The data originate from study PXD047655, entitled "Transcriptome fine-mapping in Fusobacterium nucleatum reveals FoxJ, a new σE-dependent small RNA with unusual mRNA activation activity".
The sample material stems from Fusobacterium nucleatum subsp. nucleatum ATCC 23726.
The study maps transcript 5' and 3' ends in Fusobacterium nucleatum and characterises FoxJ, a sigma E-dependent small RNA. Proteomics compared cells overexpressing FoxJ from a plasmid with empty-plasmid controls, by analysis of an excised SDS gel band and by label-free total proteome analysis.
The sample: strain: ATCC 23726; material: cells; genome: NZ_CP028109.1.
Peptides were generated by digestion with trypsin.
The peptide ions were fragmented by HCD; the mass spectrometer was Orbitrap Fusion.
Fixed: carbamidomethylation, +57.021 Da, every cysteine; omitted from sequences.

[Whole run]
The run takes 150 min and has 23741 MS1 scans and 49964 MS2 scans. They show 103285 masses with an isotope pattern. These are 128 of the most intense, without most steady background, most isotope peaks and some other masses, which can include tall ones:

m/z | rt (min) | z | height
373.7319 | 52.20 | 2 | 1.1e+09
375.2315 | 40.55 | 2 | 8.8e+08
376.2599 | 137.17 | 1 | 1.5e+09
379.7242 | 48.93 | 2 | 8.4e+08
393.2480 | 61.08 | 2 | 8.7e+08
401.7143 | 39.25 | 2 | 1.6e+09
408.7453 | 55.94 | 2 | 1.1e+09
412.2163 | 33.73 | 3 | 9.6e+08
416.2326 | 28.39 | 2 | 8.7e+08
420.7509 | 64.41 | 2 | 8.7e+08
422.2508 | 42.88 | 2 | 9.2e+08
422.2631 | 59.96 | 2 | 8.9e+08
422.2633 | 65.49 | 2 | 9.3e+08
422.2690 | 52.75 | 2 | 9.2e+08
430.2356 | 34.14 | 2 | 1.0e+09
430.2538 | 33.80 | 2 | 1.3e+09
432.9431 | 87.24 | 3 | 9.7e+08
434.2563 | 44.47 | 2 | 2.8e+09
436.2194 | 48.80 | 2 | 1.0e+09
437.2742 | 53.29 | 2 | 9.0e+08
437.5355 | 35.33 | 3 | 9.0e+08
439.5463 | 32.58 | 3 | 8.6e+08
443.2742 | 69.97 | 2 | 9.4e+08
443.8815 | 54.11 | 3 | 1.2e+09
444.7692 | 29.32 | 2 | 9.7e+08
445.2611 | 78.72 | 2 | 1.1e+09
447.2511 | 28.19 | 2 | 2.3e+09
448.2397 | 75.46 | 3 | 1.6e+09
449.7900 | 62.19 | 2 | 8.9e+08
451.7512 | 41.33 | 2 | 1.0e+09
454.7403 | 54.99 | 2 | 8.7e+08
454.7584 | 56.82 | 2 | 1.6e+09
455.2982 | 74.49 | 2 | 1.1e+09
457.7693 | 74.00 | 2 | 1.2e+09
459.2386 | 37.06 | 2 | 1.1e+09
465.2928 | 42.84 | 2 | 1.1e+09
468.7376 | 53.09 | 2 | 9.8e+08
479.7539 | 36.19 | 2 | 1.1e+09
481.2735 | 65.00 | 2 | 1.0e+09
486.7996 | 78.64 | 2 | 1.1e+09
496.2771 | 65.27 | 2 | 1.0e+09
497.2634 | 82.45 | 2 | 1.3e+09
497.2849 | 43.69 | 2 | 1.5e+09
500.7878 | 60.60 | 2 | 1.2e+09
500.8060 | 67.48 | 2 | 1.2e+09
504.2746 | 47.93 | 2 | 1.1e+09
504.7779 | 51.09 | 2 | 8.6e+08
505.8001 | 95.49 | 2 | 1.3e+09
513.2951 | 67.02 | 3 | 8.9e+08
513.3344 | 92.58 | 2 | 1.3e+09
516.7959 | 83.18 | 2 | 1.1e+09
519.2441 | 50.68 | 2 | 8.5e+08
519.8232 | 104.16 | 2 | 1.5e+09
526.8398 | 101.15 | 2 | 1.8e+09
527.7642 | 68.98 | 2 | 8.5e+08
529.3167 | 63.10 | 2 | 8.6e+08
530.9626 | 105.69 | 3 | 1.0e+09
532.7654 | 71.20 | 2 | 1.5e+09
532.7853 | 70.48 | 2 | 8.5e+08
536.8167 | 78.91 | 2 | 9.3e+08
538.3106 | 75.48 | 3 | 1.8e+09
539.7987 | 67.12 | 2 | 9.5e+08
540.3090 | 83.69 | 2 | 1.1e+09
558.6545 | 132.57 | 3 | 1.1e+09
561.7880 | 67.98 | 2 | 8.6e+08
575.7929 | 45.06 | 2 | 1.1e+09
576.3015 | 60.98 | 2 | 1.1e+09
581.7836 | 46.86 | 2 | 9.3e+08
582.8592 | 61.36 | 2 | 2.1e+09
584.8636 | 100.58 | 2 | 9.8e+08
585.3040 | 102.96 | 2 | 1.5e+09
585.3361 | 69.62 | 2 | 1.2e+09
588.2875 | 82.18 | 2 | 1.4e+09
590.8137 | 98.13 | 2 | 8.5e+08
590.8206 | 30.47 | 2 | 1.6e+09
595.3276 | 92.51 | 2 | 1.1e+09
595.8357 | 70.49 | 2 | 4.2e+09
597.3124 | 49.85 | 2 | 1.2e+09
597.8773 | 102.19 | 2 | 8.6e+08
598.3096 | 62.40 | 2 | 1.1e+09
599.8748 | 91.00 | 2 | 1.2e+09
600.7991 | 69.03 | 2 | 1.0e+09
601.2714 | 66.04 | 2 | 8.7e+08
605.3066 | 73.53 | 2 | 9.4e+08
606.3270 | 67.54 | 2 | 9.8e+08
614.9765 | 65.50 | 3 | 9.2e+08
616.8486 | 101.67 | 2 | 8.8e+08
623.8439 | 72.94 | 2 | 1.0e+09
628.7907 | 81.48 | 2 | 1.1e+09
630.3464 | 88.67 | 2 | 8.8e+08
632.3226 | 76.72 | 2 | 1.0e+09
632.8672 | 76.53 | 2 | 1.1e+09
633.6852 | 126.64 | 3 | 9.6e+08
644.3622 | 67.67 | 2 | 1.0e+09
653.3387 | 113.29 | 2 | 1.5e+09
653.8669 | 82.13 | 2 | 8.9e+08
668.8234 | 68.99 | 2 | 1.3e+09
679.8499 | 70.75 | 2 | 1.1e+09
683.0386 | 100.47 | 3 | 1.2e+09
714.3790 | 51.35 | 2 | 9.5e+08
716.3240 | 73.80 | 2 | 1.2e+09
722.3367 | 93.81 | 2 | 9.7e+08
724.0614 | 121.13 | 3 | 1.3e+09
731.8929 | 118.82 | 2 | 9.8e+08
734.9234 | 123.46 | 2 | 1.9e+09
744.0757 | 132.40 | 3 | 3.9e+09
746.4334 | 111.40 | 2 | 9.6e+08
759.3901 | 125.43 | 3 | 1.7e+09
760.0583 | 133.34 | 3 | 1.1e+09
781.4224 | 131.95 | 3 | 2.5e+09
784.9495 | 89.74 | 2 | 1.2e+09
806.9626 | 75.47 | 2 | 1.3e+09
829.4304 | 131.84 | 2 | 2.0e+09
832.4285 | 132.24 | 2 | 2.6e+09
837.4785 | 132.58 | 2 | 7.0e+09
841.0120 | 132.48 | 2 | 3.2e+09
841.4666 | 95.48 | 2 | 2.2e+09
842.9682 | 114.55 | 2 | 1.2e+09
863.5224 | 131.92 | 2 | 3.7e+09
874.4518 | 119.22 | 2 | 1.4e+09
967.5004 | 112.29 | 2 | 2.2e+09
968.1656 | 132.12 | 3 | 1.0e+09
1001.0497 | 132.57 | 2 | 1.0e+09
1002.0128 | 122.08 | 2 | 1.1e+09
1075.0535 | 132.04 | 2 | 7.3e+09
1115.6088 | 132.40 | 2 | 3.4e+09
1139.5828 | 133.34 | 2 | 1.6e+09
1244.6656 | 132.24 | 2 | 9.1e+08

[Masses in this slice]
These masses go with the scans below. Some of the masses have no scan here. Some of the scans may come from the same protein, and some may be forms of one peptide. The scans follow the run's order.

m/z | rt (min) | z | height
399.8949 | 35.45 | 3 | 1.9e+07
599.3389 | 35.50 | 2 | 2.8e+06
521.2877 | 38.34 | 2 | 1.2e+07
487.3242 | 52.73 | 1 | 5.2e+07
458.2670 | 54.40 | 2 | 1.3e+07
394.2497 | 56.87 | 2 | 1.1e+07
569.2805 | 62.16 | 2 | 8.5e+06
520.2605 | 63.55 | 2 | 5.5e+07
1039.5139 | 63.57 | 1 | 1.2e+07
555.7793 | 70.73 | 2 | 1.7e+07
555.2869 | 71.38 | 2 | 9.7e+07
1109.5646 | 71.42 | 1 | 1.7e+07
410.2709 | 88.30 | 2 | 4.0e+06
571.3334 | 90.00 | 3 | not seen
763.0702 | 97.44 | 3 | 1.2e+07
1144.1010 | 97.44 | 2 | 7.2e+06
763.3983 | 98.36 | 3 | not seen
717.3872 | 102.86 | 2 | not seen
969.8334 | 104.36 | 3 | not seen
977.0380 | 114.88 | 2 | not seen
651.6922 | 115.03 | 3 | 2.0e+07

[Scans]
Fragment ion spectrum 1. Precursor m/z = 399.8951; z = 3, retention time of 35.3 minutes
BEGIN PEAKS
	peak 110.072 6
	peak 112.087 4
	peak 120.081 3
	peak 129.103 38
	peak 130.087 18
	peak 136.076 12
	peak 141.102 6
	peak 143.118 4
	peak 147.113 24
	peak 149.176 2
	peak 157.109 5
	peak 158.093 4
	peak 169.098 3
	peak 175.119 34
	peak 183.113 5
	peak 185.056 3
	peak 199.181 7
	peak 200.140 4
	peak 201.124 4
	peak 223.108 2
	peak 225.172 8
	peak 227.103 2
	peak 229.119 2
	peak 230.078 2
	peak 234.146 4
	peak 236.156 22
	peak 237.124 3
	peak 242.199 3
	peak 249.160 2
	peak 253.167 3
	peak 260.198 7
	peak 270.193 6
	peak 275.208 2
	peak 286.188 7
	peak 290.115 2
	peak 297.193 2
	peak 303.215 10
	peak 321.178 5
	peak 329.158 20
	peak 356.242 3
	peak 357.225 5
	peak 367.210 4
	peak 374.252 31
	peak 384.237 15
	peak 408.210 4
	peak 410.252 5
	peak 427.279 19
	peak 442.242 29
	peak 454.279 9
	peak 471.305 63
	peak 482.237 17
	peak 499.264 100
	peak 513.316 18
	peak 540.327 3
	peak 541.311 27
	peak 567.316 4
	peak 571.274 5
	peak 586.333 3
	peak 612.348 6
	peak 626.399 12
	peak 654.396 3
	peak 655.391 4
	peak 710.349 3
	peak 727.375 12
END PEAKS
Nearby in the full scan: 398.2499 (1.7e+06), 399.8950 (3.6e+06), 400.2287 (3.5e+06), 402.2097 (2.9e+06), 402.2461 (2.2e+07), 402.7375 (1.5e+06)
Peptide candidates:
  RINDLDPAKR (99%)
Protein: Fe(3+) ions import ATP-binding protein FbpC (fbpC, Q8RGC8)
Annotated peaks:
112.087,imm. R-NH3
141.102,PA-CO internal
157.109,y1-H2O
158.093,y1-NH3
169.098,PA internal
175.119,y1
200.140,AK internal
201.124,DL-CO internal
229.119,DL internal
230.078,ND internal
236.156,y4++
242.199,a2
253.167,b2-NH3
270.193,b2
286.188,y2-NH3
297.193,PAK internal
303.215,y2
356.242,a3
357.225,y3-NH3
367.210,b3-NH3
374.252,y3
384.237,b3
454.279,y4-NH3
471.305,y4
482.237,b4-NH3
499.264,b4
586.333,y5
612.348,b5
710.349,b6-NH3
727.375,b6
Another precursor seems to contribute: RGDIVIK, charge 2, m/z 400.75; its peaks: y1 147.113, y2 260.198, b3 329.158, b4 442.242, b5 541.311, b6 654.396

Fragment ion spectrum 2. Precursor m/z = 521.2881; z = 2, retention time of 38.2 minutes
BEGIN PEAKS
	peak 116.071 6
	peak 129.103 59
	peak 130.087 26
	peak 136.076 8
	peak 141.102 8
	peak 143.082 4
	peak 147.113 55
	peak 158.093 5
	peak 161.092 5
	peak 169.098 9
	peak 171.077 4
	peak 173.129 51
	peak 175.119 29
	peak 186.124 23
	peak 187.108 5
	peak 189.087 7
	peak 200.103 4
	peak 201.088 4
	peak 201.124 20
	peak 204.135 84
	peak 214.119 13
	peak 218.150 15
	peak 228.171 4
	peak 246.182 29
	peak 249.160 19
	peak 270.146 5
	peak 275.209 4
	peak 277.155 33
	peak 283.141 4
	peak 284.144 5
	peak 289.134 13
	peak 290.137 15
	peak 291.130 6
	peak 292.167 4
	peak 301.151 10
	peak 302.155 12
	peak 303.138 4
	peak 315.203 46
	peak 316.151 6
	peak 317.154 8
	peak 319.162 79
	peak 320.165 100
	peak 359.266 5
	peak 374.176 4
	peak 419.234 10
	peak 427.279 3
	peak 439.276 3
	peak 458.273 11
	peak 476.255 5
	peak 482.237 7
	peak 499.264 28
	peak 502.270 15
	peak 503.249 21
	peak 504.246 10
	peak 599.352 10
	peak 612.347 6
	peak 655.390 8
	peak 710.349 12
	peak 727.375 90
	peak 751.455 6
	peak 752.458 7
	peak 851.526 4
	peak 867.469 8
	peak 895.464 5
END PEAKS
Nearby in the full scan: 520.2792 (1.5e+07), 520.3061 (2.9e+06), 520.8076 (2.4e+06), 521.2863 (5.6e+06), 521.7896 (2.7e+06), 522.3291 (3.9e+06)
Against scan 1, the neutral mass is about 156.10 Da lighter. Shared peaks include scan 1's b4, b5 and b6. Shifted by that mass: scan 1's y2 to 147.113 (y1 here), y3 to 218.150 (y2 here), y4 to 315.203 (y3 here).
Peptide candidates:
  RINDLDPAK (99%)
Protein: Fe(3+) ions import ATP-binding protein FbpC (fbpC, Q8RGC8)
Annotated peaks:
129.103,y1-H2O
130.087,y1-NH3
147.113,y1
201.124,y2-NH3
218.150,y2
315.203,y3
482.237,b4-NH3
499.264,b4
612.347,b5
710.349,b6-NH3
727.375,b6
867.469,a8
895.464,b8

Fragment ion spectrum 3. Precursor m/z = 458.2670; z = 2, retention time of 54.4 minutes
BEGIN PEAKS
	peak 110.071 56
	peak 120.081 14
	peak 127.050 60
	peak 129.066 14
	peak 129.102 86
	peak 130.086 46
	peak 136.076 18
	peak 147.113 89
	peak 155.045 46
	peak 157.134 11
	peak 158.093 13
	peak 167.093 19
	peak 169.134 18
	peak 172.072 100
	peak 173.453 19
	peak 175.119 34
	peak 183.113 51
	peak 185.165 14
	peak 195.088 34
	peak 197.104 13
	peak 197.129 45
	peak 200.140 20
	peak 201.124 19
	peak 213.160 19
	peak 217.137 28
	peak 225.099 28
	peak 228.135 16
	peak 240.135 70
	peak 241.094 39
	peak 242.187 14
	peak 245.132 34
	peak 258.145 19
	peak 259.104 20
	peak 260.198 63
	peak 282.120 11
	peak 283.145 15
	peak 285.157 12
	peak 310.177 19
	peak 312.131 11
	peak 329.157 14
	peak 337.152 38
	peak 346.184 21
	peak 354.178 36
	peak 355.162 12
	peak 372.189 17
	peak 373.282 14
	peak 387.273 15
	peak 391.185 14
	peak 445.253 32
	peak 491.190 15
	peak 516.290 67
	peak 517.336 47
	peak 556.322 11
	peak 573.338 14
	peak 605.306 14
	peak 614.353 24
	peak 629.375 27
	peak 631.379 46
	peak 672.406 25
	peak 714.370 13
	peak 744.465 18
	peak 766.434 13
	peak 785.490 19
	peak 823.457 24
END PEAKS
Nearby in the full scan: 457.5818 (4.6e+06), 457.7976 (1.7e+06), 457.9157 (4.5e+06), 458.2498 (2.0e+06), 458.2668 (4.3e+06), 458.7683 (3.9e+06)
Peptide candidates:
  GNLNGSILK (99%)
Protein: Fe(3+) ions import ATP-binding protein FbpC (fbpC, Q8RGC8)
Annotated peaks:
129.102,y1-H2O
130.086,y1-NH3
147.113,y1
155.045,b2-NH3
172.072,b2
240.135,GSI-H2O internal
241.094,NGS-H2O internal
242.187,y2-H2O
258.145,GSI internal
259.104,NGS internal
260.198,y2
285.157,b3
372.189,LNGS internal
373.282,y3
517.336,y5
614.353,y6-NH3
631.379,y6
744.465,y7

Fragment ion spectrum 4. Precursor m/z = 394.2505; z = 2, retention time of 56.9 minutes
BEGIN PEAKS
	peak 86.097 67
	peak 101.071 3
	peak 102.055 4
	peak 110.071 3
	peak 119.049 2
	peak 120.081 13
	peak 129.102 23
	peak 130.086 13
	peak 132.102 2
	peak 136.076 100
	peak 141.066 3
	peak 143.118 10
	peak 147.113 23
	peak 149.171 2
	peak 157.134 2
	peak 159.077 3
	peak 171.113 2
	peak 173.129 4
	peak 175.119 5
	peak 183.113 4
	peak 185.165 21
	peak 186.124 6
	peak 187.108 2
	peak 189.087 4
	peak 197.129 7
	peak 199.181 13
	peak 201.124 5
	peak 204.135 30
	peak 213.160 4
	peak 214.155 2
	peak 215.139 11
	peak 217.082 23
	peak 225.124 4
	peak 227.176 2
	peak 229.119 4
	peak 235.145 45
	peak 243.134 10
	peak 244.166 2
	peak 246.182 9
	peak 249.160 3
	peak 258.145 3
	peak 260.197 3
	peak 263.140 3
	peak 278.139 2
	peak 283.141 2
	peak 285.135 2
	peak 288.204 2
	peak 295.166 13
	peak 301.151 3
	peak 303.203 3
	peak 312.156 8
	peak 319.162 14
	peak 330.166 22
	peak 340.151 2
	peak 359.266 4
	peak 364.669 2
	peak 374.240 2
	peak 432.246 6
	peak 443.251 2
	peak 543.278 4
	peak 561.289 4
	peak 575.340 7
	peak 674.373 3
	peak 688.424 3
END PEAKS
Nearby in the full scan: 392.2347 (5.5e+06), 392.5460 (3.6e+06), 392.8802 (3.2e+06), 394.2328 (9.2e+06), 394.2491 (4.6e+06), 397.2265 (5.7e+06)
Peptide candidates:
  VLSELVK (45%)
  VLIDSLK (25%)
More than one sequence is compatible with the scan.
Protein: Cyclic nucleotide-binding domain protein (HMPREF0397_1758, D5REX3), if the peptide is right
Annotated peaks (best match):
86.097,imm. L/I
102.055,imm. E
129.102,y1-H2O
130.086,y1-NH3
147.113,y1
185.165,a2
213.160,b2
246.182,y2
312.156,LSE-H2O internal
330.166,LSE internal
359.266,y3
443.251,LSEL internal
575.340,y5
688.424,y6

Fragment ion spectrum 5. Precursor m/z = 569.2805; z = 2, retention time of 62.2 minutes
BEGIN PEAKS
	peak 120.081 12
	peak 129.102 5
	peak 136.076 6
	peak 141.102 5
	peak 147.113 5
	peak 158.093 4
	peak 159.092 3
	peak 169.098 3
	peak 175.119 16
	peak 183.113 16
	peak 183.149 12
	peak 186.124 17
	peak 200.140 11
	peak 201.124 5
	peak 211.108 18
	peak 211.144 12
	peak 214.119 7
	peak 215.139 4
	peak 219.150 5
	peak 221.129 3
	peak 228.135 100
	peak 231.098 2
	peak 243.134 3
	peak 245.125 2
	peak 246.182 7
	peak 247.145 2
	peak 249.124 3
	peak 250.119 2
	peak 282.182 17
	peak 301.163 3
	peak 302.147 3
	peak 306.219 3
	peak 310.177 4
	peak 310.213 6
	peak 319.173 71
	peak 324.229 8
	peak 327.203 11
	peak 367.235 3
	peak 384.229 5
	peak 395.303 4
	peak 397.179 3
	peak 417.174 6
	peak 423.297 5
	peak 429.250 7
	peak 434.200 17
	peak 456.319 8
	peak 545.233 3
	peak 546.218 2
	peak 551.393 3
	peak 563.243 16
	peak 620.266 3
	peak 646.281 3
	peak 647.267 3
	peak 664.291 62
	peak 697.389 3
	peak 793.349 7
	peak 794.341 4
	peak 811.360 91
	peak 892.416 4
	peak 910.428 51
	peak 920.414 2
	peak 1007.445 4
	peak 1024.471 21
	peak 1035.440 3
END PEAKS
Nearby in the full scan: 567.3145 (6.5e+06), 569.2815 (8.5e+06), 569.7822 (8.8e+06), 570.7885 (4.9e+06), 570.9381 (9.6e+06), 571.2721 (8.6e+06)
Peptide candidates:
  INVFTEDGSR (99%)
Protein: Fe(3+) ions import ATP-binding protein FbpC (fbpC, Q8RGC8)
Annotated peaks:
120.081,imm. F
158.093,y1-NH3
175.119,y1
186.124,NV-CO internal
200.140,a2
211.108,b2-NH3
214.119,NV internal
219.150,VF-CO internal
221.129,FT-CO internal
228.135,b2
231.098,TE internal
245.125,y2-NH3
247.145,VF internal
249.124,FT internal
301.163,y3-H2O
302.147,y3-NH3
310.177,b3-NH3
319.173,y3
327.203,b3
397.179,y7-H2O++
417.174,y4-NH3
434.200,y4
545.233,y5-H2O
546.218,y5-NH3
563.243,y5
646.281,y6-H2O
647.267,y6-NH3
664.291,y6
793.349,y7-H2O
794.341,y7-NH3
811.360,y7
892.416,y8-H2O
910.428,y8
1007.445,y9-NH3
1024.471,y9

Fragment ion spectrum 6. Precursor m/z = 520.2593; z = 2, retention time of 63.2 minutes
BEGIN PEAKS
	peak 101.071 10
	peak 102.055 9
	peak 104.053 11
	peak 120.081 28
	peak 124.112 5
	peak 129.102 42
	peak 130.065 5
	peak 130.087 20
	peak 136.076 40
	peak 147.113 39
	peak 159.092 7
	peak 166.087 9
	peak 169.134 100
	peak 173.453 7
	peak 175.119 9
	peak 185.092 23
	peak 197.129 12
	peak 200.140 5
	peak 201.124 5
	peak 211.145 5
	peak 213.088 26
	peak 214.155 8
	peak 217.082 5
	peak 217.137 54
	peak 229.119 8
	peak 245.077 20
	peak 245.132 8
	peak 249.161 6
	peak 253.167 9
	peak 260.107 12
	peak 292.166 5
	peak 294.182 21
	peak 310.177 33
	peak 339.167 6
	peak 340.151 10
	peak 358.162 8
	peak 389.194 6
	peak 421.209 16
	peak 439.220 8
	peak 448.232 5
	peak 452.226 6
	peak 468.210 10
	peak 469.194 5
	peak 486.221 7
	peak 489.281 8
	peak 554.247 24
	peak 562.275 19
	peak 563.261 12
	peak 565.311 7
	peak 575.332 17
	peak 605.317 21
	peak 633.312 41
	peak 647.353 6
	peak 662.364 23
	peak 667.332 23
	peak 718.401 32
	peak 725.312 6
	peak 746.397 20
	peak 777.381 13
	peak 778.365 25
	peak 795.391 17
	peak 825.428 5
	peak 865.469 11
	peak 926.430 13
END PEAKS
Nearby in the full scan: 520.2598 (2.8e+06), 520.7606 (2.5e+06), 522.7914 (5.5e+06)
Peptide candidates:
  LMQIDEYK (99%)
Protein: Fe(3+) ions import ATP-binding protein FbpC (fbpC, Q8RGC8)
Annotated peaks:
101.071,imm. Q
102.055,imm. E
104.053,imm. M
129.102,y1-H2O
130.087,y1-NH3
136.076,imm. Y
147.113,y1
217.137,a2
245.132,b2
292.166,y2-H2O
310.177,y2
340.151,IDE-H2O internal
358.162,IDE internal
389.194,y6-H2O++
421.209,y3-H2O
439.220,y3
486.221,QIDE internal
554.247,y4
667.332,y5
777.381,y6-H2O
778.365,y6-NH3
795.391,y6
926.430,y7

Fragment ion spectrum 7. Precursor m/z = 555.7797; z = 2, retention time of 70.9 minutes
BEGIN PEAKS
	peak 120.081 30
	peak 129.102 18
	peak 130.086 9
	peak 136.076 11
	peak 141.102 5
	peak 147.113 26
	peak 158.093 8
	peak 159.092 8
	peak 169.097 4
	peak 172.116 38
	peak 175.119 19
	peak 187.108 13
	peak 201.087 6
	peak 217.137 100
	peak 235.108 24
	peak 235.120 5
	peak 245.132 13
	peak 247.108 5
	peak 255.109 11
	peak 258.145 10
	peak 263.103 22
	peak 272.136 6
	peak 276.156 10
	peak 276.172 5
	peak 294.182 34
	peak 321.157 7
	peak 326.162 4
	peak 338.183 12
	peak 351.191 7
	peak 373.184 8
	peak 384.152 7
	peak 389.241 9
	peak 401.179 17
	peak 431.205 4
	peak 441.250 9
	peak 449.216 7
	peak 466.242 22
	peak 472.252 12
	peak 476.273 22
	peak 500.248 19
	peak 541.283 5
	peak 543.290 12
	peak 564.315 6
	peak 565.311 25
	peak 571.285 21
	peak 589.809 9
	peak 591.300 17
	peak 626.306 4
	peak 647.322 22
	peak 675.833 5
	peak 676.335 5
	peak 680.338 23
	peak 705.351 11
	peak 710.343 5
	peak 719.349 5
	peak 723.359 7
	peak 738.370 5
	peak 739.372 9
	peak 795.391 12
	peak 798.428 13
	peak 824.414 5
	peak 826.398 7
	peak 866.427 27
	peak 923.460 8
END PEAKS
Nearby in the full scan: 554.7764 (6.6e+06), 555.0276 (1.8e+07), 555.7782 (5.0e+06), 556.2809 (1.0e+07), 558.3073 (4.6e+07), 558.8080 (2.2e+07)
Peptide candidates:
  MIAGFN(deam)SIEK (99%)
Protein: Fe(3+) ions import ATP-binding protein FbpC (fbpC, Q8RGC8)
Annotated peaks:
120.081,imm. F
129.102,y1-H2O
130.086,y1-NH3
147.113,y1
217.137,a2
245.132,b2
258.145,y2-H2O
276.156,y2
389.241,y3
476.273,y4
591.300,y5
738.370,y6
795.391,y7
866.427,y8

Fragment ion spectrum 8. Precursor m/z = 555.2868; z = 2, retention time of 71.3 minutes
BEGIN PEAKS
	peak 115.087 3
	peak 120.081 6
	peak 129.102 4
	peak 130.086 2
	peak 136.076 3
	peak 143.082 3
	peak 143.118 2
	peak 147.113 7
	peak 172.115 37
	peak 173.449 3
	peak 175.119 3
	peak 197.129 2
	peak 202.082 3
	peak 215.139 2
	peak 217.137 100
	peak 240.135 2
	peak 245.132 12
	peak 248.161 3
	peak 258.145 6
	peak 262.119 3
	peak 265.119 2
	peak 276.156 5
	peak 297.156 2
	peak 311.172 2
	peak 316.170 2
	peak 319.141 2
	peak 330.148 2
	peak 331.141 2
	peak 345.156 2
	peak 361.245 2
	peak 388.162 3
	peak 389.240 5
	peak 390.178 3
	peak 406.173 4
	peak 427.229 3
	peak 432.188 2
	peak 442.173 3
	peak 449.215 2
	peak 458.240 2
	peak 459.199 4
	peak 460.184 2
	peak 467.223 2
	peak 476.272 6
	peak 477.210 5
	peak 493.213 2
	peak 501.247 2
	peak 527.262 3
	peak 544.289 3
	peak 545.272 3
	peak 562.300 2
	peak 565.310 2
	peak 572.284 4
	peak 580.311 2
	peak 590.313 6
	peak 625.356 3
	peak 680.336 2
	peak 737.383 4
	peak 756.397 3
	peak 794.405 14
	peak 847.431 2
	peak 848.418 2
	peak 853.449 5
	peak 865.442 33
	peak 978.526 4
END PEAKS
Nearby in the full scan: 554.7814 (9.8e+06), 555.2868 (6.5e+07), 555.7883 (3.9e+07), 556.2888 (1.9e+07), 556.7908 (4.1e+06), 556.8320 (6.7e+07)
Relative to scan 7, this peptide measures about 0.99 Da lighter. Shared peaks include scan 7's b2, y1, y2, y3 and y4. Shifted by that mass: that scan's y5 to 590.313, y6 to 737.383, y7 to 794.405, y8 to 865.442.
Peptide candidates:
  MIAGFNSIEK (99%)
Protein: Fe(3+) ions import ATP-binding protein FbpC (fbpC, Q8RGC8)
Annotated peaks:
120.081,imm. F
129.102,y1-H2O
130.086,y1-NH3
147.113,y1
202.082,NS internal
217.137,a2
245.132,b2
258.145,y2-H2O
262.119,FN internal
276.156,y2
316.170,b3
319.141,GFN internal
389.240,y3
390.178,AGFN internal
406.173,GFNS internal
476.272,y4
590.313,y5
737.383,y6
794.405,y7
847.431,y8-H2O
848.418,y8-NH3
865.442,y8
978.526,y9

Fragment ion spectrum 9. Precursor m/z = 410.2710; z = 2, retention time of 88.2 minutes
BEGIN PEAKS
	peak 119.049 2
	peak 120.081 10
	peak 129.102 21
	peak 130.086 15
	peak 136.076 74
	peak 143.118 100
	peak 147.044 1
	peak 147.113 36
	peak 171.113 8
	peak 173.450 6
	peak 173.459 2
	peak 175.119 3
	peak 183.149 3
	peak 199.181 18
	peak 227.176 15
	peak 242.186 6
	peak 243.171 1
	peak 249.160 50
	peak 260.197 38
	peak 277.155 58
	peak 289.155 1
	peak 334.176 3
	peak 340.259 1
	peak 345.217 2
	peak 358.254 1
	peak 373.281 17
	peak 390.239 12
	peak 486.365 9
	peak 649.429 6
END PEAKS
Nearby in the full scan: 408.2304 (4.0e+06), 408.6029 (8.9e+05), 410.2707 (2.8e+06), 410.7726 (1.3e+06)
Peptide candidates:
  GLYIILK (99%)
Protein: Cyclic nucleotide-binding domain protein (HMPREF0397_1758, D5REX3)
Annotated peaks:
129.102,y1-H2O
130.086,y1-NH3
136.076,imm. Y
143.118,a2
147.113,y1
171.113,b2
199.181,II-CO internal
227.176,II internal
242.186,y2-H2O
243.171,y2-NH3
249.160,LY-CO internal
260.197,y2
277.155,LY internal
334.176,b3
340.259,IIL internal
373.281,y3
390.239,LYI internal
486.365,y4
649.429,y5

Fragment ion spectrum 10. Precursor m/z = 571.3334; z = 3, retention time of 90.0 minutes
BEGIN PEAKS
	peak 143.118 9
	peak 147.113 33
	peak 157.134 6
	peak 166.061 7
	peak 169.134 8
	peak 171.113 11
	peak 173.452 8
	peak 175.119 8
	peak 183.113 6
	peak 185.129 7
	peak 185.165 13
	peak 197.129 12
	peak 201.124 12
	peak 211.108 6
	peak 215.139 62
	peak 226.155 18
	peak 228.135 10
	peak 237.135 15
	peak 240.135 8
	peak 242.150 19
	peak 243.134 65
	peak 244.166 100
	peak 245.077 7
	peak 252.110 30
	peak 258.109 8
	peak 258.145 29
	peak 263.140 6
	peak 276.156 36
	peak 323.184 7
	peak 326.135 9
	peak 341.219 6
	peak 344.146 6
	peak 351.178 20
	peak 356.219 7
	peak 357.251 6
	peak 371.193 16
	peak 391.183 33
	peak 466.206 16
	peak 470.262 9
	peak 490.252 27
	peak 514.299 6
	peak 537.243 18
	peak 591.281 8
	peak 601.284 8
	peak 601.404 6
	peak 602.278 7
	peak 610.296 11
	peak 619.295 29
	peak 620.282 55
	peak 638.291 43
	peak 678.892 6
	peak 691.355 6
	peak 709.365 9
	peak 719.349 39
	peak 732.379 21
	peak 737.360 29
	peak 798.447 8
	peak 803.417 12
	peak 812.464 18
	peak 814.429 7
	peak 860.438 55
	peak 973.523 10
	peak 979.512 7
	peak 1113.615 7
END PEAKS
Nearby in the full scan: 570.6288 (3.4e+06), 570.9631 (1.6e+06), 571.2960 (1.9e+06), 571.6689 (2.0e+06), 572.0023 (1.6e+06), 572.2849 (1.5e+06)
Peptide candidates:
  IEIVQESKIDSIIPK (90%)
Protein: Fe(3+) ions import ATP-binding protein FbpC (fbpC, Q8RGC8)
Annotated peaks:
147.113,y1
215.139,a2
226.155,y2-H2O
243.134,b2
244.166,y2
341.219,IVQ internal
356.219,b3
357.251,y3
470.262,EIVQ internal
678.892,y12++
Another precursor seems to contribute: GGHVDATVLGALEVDEK, charge 3, m/z 570.63; its peaks: b3 252.110, y2 276.156, b4 351.178, y3 391.183, b5 466.206, y4 490.252, b6 537.243, y5 619.295, b7 638.291, y6 732.379, b8 737.360, y7 803.417, y8 860.438, y9 973.523

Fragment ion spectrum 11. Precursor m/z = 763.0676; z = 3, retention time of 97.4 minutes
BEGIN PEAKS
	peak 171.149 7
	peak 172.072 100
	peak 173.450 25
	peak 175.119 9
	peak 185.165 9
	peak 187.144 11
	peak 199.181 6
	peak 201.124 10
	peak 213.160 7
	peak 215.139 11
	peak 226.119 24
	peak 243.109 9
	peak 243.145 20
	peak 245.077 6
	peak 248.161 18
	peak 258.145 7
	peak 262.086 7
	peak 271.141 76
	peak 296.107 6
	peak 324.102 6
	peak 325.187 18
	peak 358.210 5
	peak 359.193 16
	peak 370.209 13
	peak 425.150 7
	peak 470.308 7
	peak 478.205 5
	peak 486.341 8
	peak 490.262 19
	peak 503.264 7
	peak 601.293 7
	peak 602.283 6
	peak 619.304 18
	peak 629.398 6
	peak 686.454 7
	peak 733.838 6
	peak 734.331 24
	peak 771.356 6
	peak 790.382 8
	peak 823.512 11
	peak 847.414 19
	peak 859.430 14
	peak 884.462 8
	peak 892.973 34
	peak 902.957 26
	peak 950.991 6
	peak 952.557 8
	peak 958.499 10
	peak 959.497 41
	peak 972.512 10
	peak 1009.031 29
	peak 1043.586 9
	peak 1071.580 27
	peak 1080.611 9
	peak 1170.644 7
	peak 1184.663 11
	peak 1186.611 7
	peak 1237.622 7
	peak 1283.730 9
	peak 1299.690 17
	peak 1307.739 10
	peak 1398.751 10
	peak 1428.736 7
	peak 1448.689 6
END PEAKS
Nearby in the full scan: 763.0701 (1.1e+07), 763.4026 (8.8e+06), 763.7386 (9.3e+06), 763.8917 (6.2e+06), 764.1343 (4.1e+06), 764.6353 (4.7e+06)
Peptide candidates:
  GNVVISIRPEEFVIDENQTK (99%)
Protein: Fe(3+) ions import ATP-binding protein FbpC (fbpC, Q8RGC8)
Annotated peaks:
172.072,b2
185.165,VI-CO internal
201.124,IS internal
213.160,VI internal
243.109,NQ internal
243.145,a3
245.077,DE internal
248.161,y2
271.141,b3
358.210,y3-H2O
359.193,y3-NH3
370.209,b4
470.308,ISIR internal
490.262,y4
601.293,y5-H2O
602.283,y5-NH3
619.304,y5
734.331,y6
847.414,y7
902.957,y15++
950.991,y16-NH3++
959.497,y16++
1009.031,y17++
1448.689,y12

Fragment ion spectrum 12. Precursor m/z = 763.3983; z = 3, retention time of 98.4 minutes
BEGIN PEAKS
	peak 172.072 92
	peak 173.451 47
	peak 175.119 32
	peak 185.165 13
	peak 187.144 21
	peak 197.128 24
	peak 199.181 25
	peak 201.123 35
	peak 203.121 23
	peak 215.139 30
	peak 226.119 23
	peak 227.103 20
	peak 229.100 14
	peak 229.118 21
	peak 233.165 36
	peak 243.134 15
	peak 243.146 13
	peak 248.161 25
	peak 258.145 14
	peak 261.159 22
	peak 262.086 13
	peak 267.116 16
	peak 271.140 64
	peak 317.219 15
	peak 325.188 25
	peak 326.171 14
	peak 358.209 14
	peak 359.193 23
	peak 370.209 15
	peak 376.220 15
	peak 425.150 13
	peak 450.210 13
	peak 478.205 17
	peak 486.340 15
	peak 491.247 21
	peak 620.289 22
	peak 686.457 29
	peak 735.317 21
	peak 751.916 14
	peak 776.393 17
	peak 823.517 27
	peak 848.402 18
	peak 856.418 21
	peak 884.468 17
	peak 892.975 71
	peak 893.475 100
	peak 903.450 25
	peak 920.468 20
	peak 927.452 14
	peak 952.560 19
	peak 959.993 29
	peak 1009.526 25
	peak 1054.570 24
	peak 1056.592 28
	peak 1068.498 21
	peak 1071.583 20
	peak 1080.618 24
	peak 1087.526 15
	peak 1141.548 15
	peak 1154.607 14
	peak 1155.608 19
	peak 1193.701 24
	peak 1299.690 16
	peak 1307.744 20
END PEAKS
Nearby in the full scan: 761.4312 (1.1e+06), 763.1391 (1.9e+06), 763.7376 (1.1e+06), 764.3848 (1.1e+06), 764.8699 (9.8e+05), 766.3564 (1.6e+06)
Compared with scan 11, the neutral mass is about 0.99 Da heavier. Recurring here: scan 11's b2, b3, b4 and y2. Shifted by that mass, divided by the ion's charge: that scan's y4 to 491.247, y5 to 620.289, y6 to 735.317, y7 to 848.402, y15++ to 903.450.
Peptide candidates:
  GNVVISIRPEEFVIDEN(deam)QTK (99%)
Protein: Fe(3+) ions import ATP-binding protein FbpC (fbpC, Q8RGC8)
Annotated peaks:
172.072,b2
243.146,a3
248.161,y2
271.140,b3
358.209,y3-H2O
359.193,y3-NH3
370.209,b4
376.220,y3
491.247,y4
620.289,y5
735.317,y6
848.402,y7
903.450,y15++
959.993,y16++
1009.526,y17++

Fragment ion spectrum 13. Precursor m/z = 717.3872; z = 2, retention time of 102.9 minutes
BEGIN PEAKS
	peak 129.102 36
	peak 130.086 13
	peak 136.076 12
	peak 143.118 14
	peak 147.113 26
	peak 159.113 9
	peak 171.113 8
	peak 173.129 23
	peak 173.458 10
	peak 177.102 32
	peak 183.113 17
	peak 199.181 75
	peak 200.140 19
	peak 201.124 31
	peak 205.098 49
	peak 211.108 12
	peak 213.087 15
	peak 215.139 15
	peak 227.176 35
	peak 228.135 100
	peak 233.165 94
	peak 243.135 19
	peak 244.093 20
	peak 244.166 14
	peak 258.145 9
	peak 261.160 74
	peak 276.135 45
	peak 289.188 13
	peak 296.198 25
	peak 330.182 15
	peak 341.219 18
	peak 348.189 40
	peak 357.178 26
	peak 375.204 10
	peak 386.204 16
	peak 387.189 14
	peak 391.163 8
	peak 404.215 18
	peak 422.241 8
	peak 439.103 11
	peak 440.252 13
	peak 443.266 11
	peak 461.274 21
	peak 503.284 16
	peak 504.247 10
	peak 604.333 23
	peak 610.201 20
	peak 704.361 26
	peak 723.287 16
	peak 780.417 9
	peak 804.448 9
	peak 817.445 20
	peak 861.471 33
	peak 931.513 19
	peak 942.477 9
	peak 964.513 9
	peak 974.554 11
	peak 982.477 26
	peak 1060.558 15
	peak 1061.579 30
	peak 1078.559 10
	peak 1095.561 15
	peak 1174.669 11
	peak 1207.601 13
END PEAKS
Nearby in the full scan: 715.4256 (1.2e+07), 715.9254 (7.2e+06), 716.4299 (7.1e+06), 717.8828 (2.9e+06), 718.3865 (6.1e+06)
Peptide candidates:
  ILENFLNEISNK (99%)
Protein: Cyclic nucleotide-binding domain protein (HMPREF0397_1758, D5REX3)
Annotated peaks:
129.102,y1-H2O
130.086,y1-NH3
147.113,y1
199.181,a2
227.176,b2
261.160,y2
330.182,y3-H2O
348.189,y3
357.178,LEN internal
375.204,NFL internal
391.163,ENF internal
443.266,y4-H2O
461.274,y4
504.247,LENF internal
704.361,y6
817.445,y7
964.513,y8
1078.559,y9
1207.601,y10
Another precursor seems to contribute: IFISLGSITVQEK, charge 2, m/z 717.92; its peaks: y3 404.215, y4 503.284, y5 604.333, y7 804.448, y8 861.471, y9 974.554, y11 1174.669

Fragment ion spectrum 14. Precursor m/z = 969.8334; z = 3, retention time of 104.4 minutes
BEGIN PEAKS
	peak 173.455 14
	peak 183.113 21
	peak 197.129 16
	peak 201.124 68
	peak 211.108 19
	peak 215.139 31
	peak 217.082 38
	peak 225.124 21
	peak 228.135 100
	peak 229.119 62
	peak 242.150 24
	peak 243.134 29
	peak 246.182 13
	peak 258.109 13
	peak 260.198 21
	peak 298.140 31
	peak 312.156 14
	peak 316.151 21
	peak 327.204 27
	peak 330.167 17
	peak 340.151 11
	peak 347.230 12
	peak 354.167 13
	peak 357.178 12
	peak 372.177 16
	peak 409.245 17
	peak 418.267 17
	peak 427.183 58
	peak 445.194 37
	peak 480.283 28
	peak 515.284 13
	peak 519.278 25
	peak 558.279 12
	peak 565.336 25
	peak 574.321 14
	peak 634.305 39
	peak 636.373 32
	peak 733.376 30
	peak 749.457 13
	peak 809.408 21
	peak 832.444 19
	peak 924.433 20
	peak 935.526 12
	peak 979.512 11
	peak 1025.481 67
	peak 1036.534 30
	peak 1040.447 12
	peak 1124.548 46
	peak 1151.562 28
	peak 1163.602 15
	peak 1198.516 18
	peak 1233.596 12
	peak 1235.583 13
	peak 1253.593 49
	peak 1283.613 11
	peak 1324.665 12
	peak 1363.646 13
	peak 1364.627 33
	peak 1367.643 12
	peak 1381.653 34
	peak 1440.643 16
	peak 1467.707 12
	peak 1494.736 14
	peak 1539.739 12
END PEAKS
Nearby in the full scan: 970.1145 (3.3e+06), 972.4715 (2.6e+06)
Peptide candidates:
  INVFTEDGSRNILEGVNNDAIGVAYVK (90%)
Protein: Fe(3+) ions import ATP-binding protein FbpC (fbpC, Q8RGC8)
Annotated peaks:
211.108,b2-NH3
228.135,b2
242.150,AIG internal
246.182,y2
327.204,b3
357.178,DAIG internal
409.245,y3
480.283,y4
636.373,y6
749.457,y7
935.526,y9
1163.602,y11
1233.596,b11
Another precursor seems to contribute: DISEIQEVTDEDFSAIK, charge 2, m/z 969.96; its peaks: b2 229.119, y2 260.198, b3 316.151, y4 418.267, b4 445.194, b5 558.279, y5 565.336, y7 809.408, y8 924.433, y9 1025.481, y10 1124.548, y11 1253.593, y12 1381.653, y13 1494.736

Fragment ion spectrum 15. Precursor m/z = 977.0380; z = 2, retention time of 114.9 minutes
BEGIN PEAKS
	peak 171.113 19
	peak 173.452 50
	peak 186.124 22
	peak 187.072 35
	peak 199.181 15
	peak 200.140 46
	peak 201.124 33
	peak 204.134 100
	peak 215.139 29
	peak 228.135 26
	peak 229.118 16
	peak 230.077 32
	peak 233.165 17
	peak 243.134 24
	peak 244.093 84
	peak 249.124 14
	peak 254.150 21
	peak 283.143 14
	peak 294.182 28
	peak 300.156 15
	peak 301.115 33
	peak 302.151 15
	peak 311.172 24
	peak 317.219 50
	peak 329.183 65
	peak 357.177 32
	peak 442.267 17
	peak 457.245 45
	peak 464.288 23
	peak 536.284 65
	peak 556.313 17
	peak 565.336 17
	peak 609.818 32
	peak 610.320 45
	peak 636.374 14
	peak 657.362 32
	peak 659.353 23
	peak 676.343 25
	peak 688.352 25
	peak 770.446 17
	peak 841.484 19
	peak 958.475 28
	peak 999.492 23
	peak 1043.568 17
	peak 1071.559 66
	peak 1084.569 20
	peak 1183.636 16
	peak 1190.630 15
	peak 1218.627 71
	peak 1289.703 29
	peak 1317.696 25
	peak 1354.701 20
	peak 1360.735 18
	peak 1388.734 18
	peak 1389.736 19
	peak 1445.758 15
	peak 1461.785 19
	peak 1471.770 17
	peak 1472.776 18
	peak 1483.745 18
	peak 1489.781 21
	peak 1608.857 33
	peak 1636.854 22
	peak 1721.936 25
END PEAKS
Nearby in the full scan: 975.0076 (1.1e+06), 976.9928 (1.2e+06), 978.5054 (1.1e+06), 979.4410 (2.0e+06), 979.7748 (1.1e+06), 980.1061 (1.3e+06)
Peptide candidates:
  DIYQRPANLFVATFIGK (99%)
Protein: Fe(3+) ions import ATP-binding protein FbpC (fbpC, Q8RGC8)
Annotated peaks:
186.124,y2-H2O
201.124,a2
204.134,y2
229.118,b2
283.143,PAN internal
317.219,y3
464.288,y4
536.284,b9++
565.336,y5
609.818,b10++
610.320,b10++ M+1
636.374,y6
659.353,b11++
676.343,b5
958.475,b8
1043.568,a9
1071.559,b9
1190.630,a10
1218.627,b10
1289.703,a11
1317.696,b11
1360.735,a12
1388.734,b12
1389.736,b12 M+1
1461.785,a13
1471.770,b13-H2O
1472.776,b13-H2O M+1
1489.781,b13
1608.857,a14
1636.854,b14
Another precursor seems to contribute: GEGIIEGNVNEALTVYFK, charge 2, m/z 977.00; its peaks: b2 187.072, b3 244.093, y2 294.182, b4 357.177, y3 457.245, y4 556.313, y5 657.362, y6 770.446, y7 841.484, y9 1084.569, y10 1183.636, y12 1354.701, y13 1483.745

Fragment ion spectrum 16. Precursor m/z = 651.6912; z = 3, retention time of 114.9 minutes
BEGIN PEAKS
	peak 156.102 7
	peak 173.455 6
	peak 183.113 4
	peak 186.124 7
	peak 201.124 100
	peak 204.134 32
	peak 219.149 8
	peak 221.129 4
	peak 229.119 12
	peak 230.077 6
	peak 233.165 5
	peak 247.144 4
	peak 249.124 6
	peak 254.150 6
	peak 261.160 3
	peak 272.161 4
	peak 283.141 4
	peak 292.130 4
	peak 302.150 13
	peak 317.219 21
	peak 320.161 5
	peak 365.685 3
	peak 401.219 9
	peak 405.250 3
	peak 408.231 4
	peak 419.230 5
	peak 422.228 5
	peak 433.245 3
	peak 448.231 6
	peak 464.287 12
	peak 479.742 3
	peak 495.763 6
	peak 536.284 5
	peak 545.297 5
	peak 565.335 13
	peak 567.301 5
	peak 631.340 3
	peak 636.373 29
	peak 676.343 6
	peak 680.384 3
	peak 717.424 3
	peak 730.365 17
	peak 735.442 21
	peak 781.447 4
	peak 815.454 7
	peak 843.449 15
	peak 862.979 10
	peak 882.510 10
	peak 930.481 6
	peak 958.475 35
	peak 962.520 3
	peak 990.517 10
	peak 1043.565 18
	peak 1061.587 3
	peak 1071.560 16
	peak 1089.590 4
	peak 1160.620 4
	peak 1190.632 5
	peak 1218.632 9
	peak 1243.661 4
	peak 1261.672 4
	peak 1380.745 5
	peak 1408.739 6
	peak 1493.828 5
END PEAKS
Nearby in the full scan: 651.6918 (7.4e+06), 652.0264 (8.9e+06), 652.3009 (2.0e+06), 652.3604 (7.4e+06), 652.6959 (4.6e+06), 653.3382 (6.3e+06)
The same neutral mass as scan 15, at another charge and at about the same time. The peaks in common include that scan's b9, b9++, b10, y2, y3, y4, y5 and y6.
Peptide candidates:
  DIYQRPANLFVATFIGK (99%)
Protein: Fe(3+) ions import ATP-binding protein FbpC (fbpC, Q8RGC8)
Annotated peaks:
186.124,y2-H2O
201.124,a2
204.134,y2
219.149,FV-CO internal
221.129,TF-CO internal
229.119,b2
233.165,LF-CO internal
247.144,FV internal
249.124,TF internal
254.150,VAT-H2O internal
261.160,LF internal
272.161,VAT internal
283.141,PAN internal
292.130,YQ internal
302.150,ATF-H2O internal
317.219,y3
320.161,ATF internal
419.230,FVAT internal
433.245,y8-NH3++
448.231,YQR internal
464.287,y4
479.742,b8++
536.284,b9++
565.335,y5
636.373,y6
676.343,b5
717.424,y13++
735.442,y7
781.447,y14++
862.979,y15++
882.510,y8
930.481,a8
958.475,b8
1043.565,a9
1071.560,b9
1190.632,a10
1218.632,b10

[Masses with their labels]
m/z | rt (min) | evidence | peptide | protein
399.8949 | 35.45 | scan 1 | RINDLDPAKR | fbpC
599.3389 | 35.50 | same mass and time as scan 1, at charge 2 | RINDLDPAKR | fbpC
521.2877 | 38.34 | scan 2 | RINDLDPAK | fbpC
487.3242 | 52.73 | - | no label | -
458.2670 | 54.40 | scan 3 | GNLNGSILK | fbpC
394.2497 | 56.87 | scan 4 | VLSELVK (only a guess) | Cyclic nucleotide-binding domain protein (D5REX3), if the peptide is right
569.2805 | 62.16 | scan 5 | INVFTEDGSR | fbpC
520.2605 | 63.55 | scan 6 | LMQIDEYK | fbpC
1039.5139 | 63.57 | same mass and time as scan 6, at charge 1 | LMQIDEYK | fbpC
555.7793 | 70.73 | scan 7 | MIAGFN(deam)SIEK | fbpC
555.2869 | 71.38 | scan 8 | MIAGFNSIEK | fbpC
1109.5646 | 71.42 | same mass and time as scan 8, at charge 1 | MIAGFNSIEK | fbpC
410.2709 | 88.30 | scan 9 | GLYIILK | Cyclic nucleotide-binding domain protein (D5REX3)
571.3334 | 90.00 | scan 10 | IEIVQESKIDSIIPK | fbpC
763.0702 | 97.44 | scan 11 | GNVVISIRPEEFVIDENQTK | fbpC
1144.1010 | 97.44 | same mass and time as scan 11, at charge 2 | GNVVISIRPEEFVIDENQTK | fbpC
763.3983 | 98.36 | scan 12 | GNVVISIRPEEFVIDEN(deam)QTK | fbpC
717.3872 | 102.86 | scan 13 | ILENFLNEISNK | Cyclic nucleotide-binding domain protein (D5REX3)
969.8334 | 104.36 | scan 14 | INVFTEDGSRNILEGVNNDAIGVAYVK | fbpC
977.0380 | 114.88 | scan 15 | DIYQRPANLFVATFIGK | fbpC
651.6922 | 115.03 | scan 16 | DIYQRPANLFVATFIGK | fbpC

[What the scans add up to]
- Scans 1, 2, 3, 5, 6, 7, 8, 10, 11, 12, 14, 15 and 16: 10 peptides of Fe(3+) ions import ATP-binding protein FbpC (fbpC, Q8RGC8). These scans cover residues 49-58, 67-76, 121-128, 221-237, 243-251, 270-289, 318-332 and 345-371 of its 371 residues.
- Scans 9 and 13: 2 peptides of Cyclic nucleotide-binding domain protein (HMPREF0397_1758, D5REX3). These scans cover residues 48-54 and 122-133 of its 217 residues. Scan 4 may belong here too.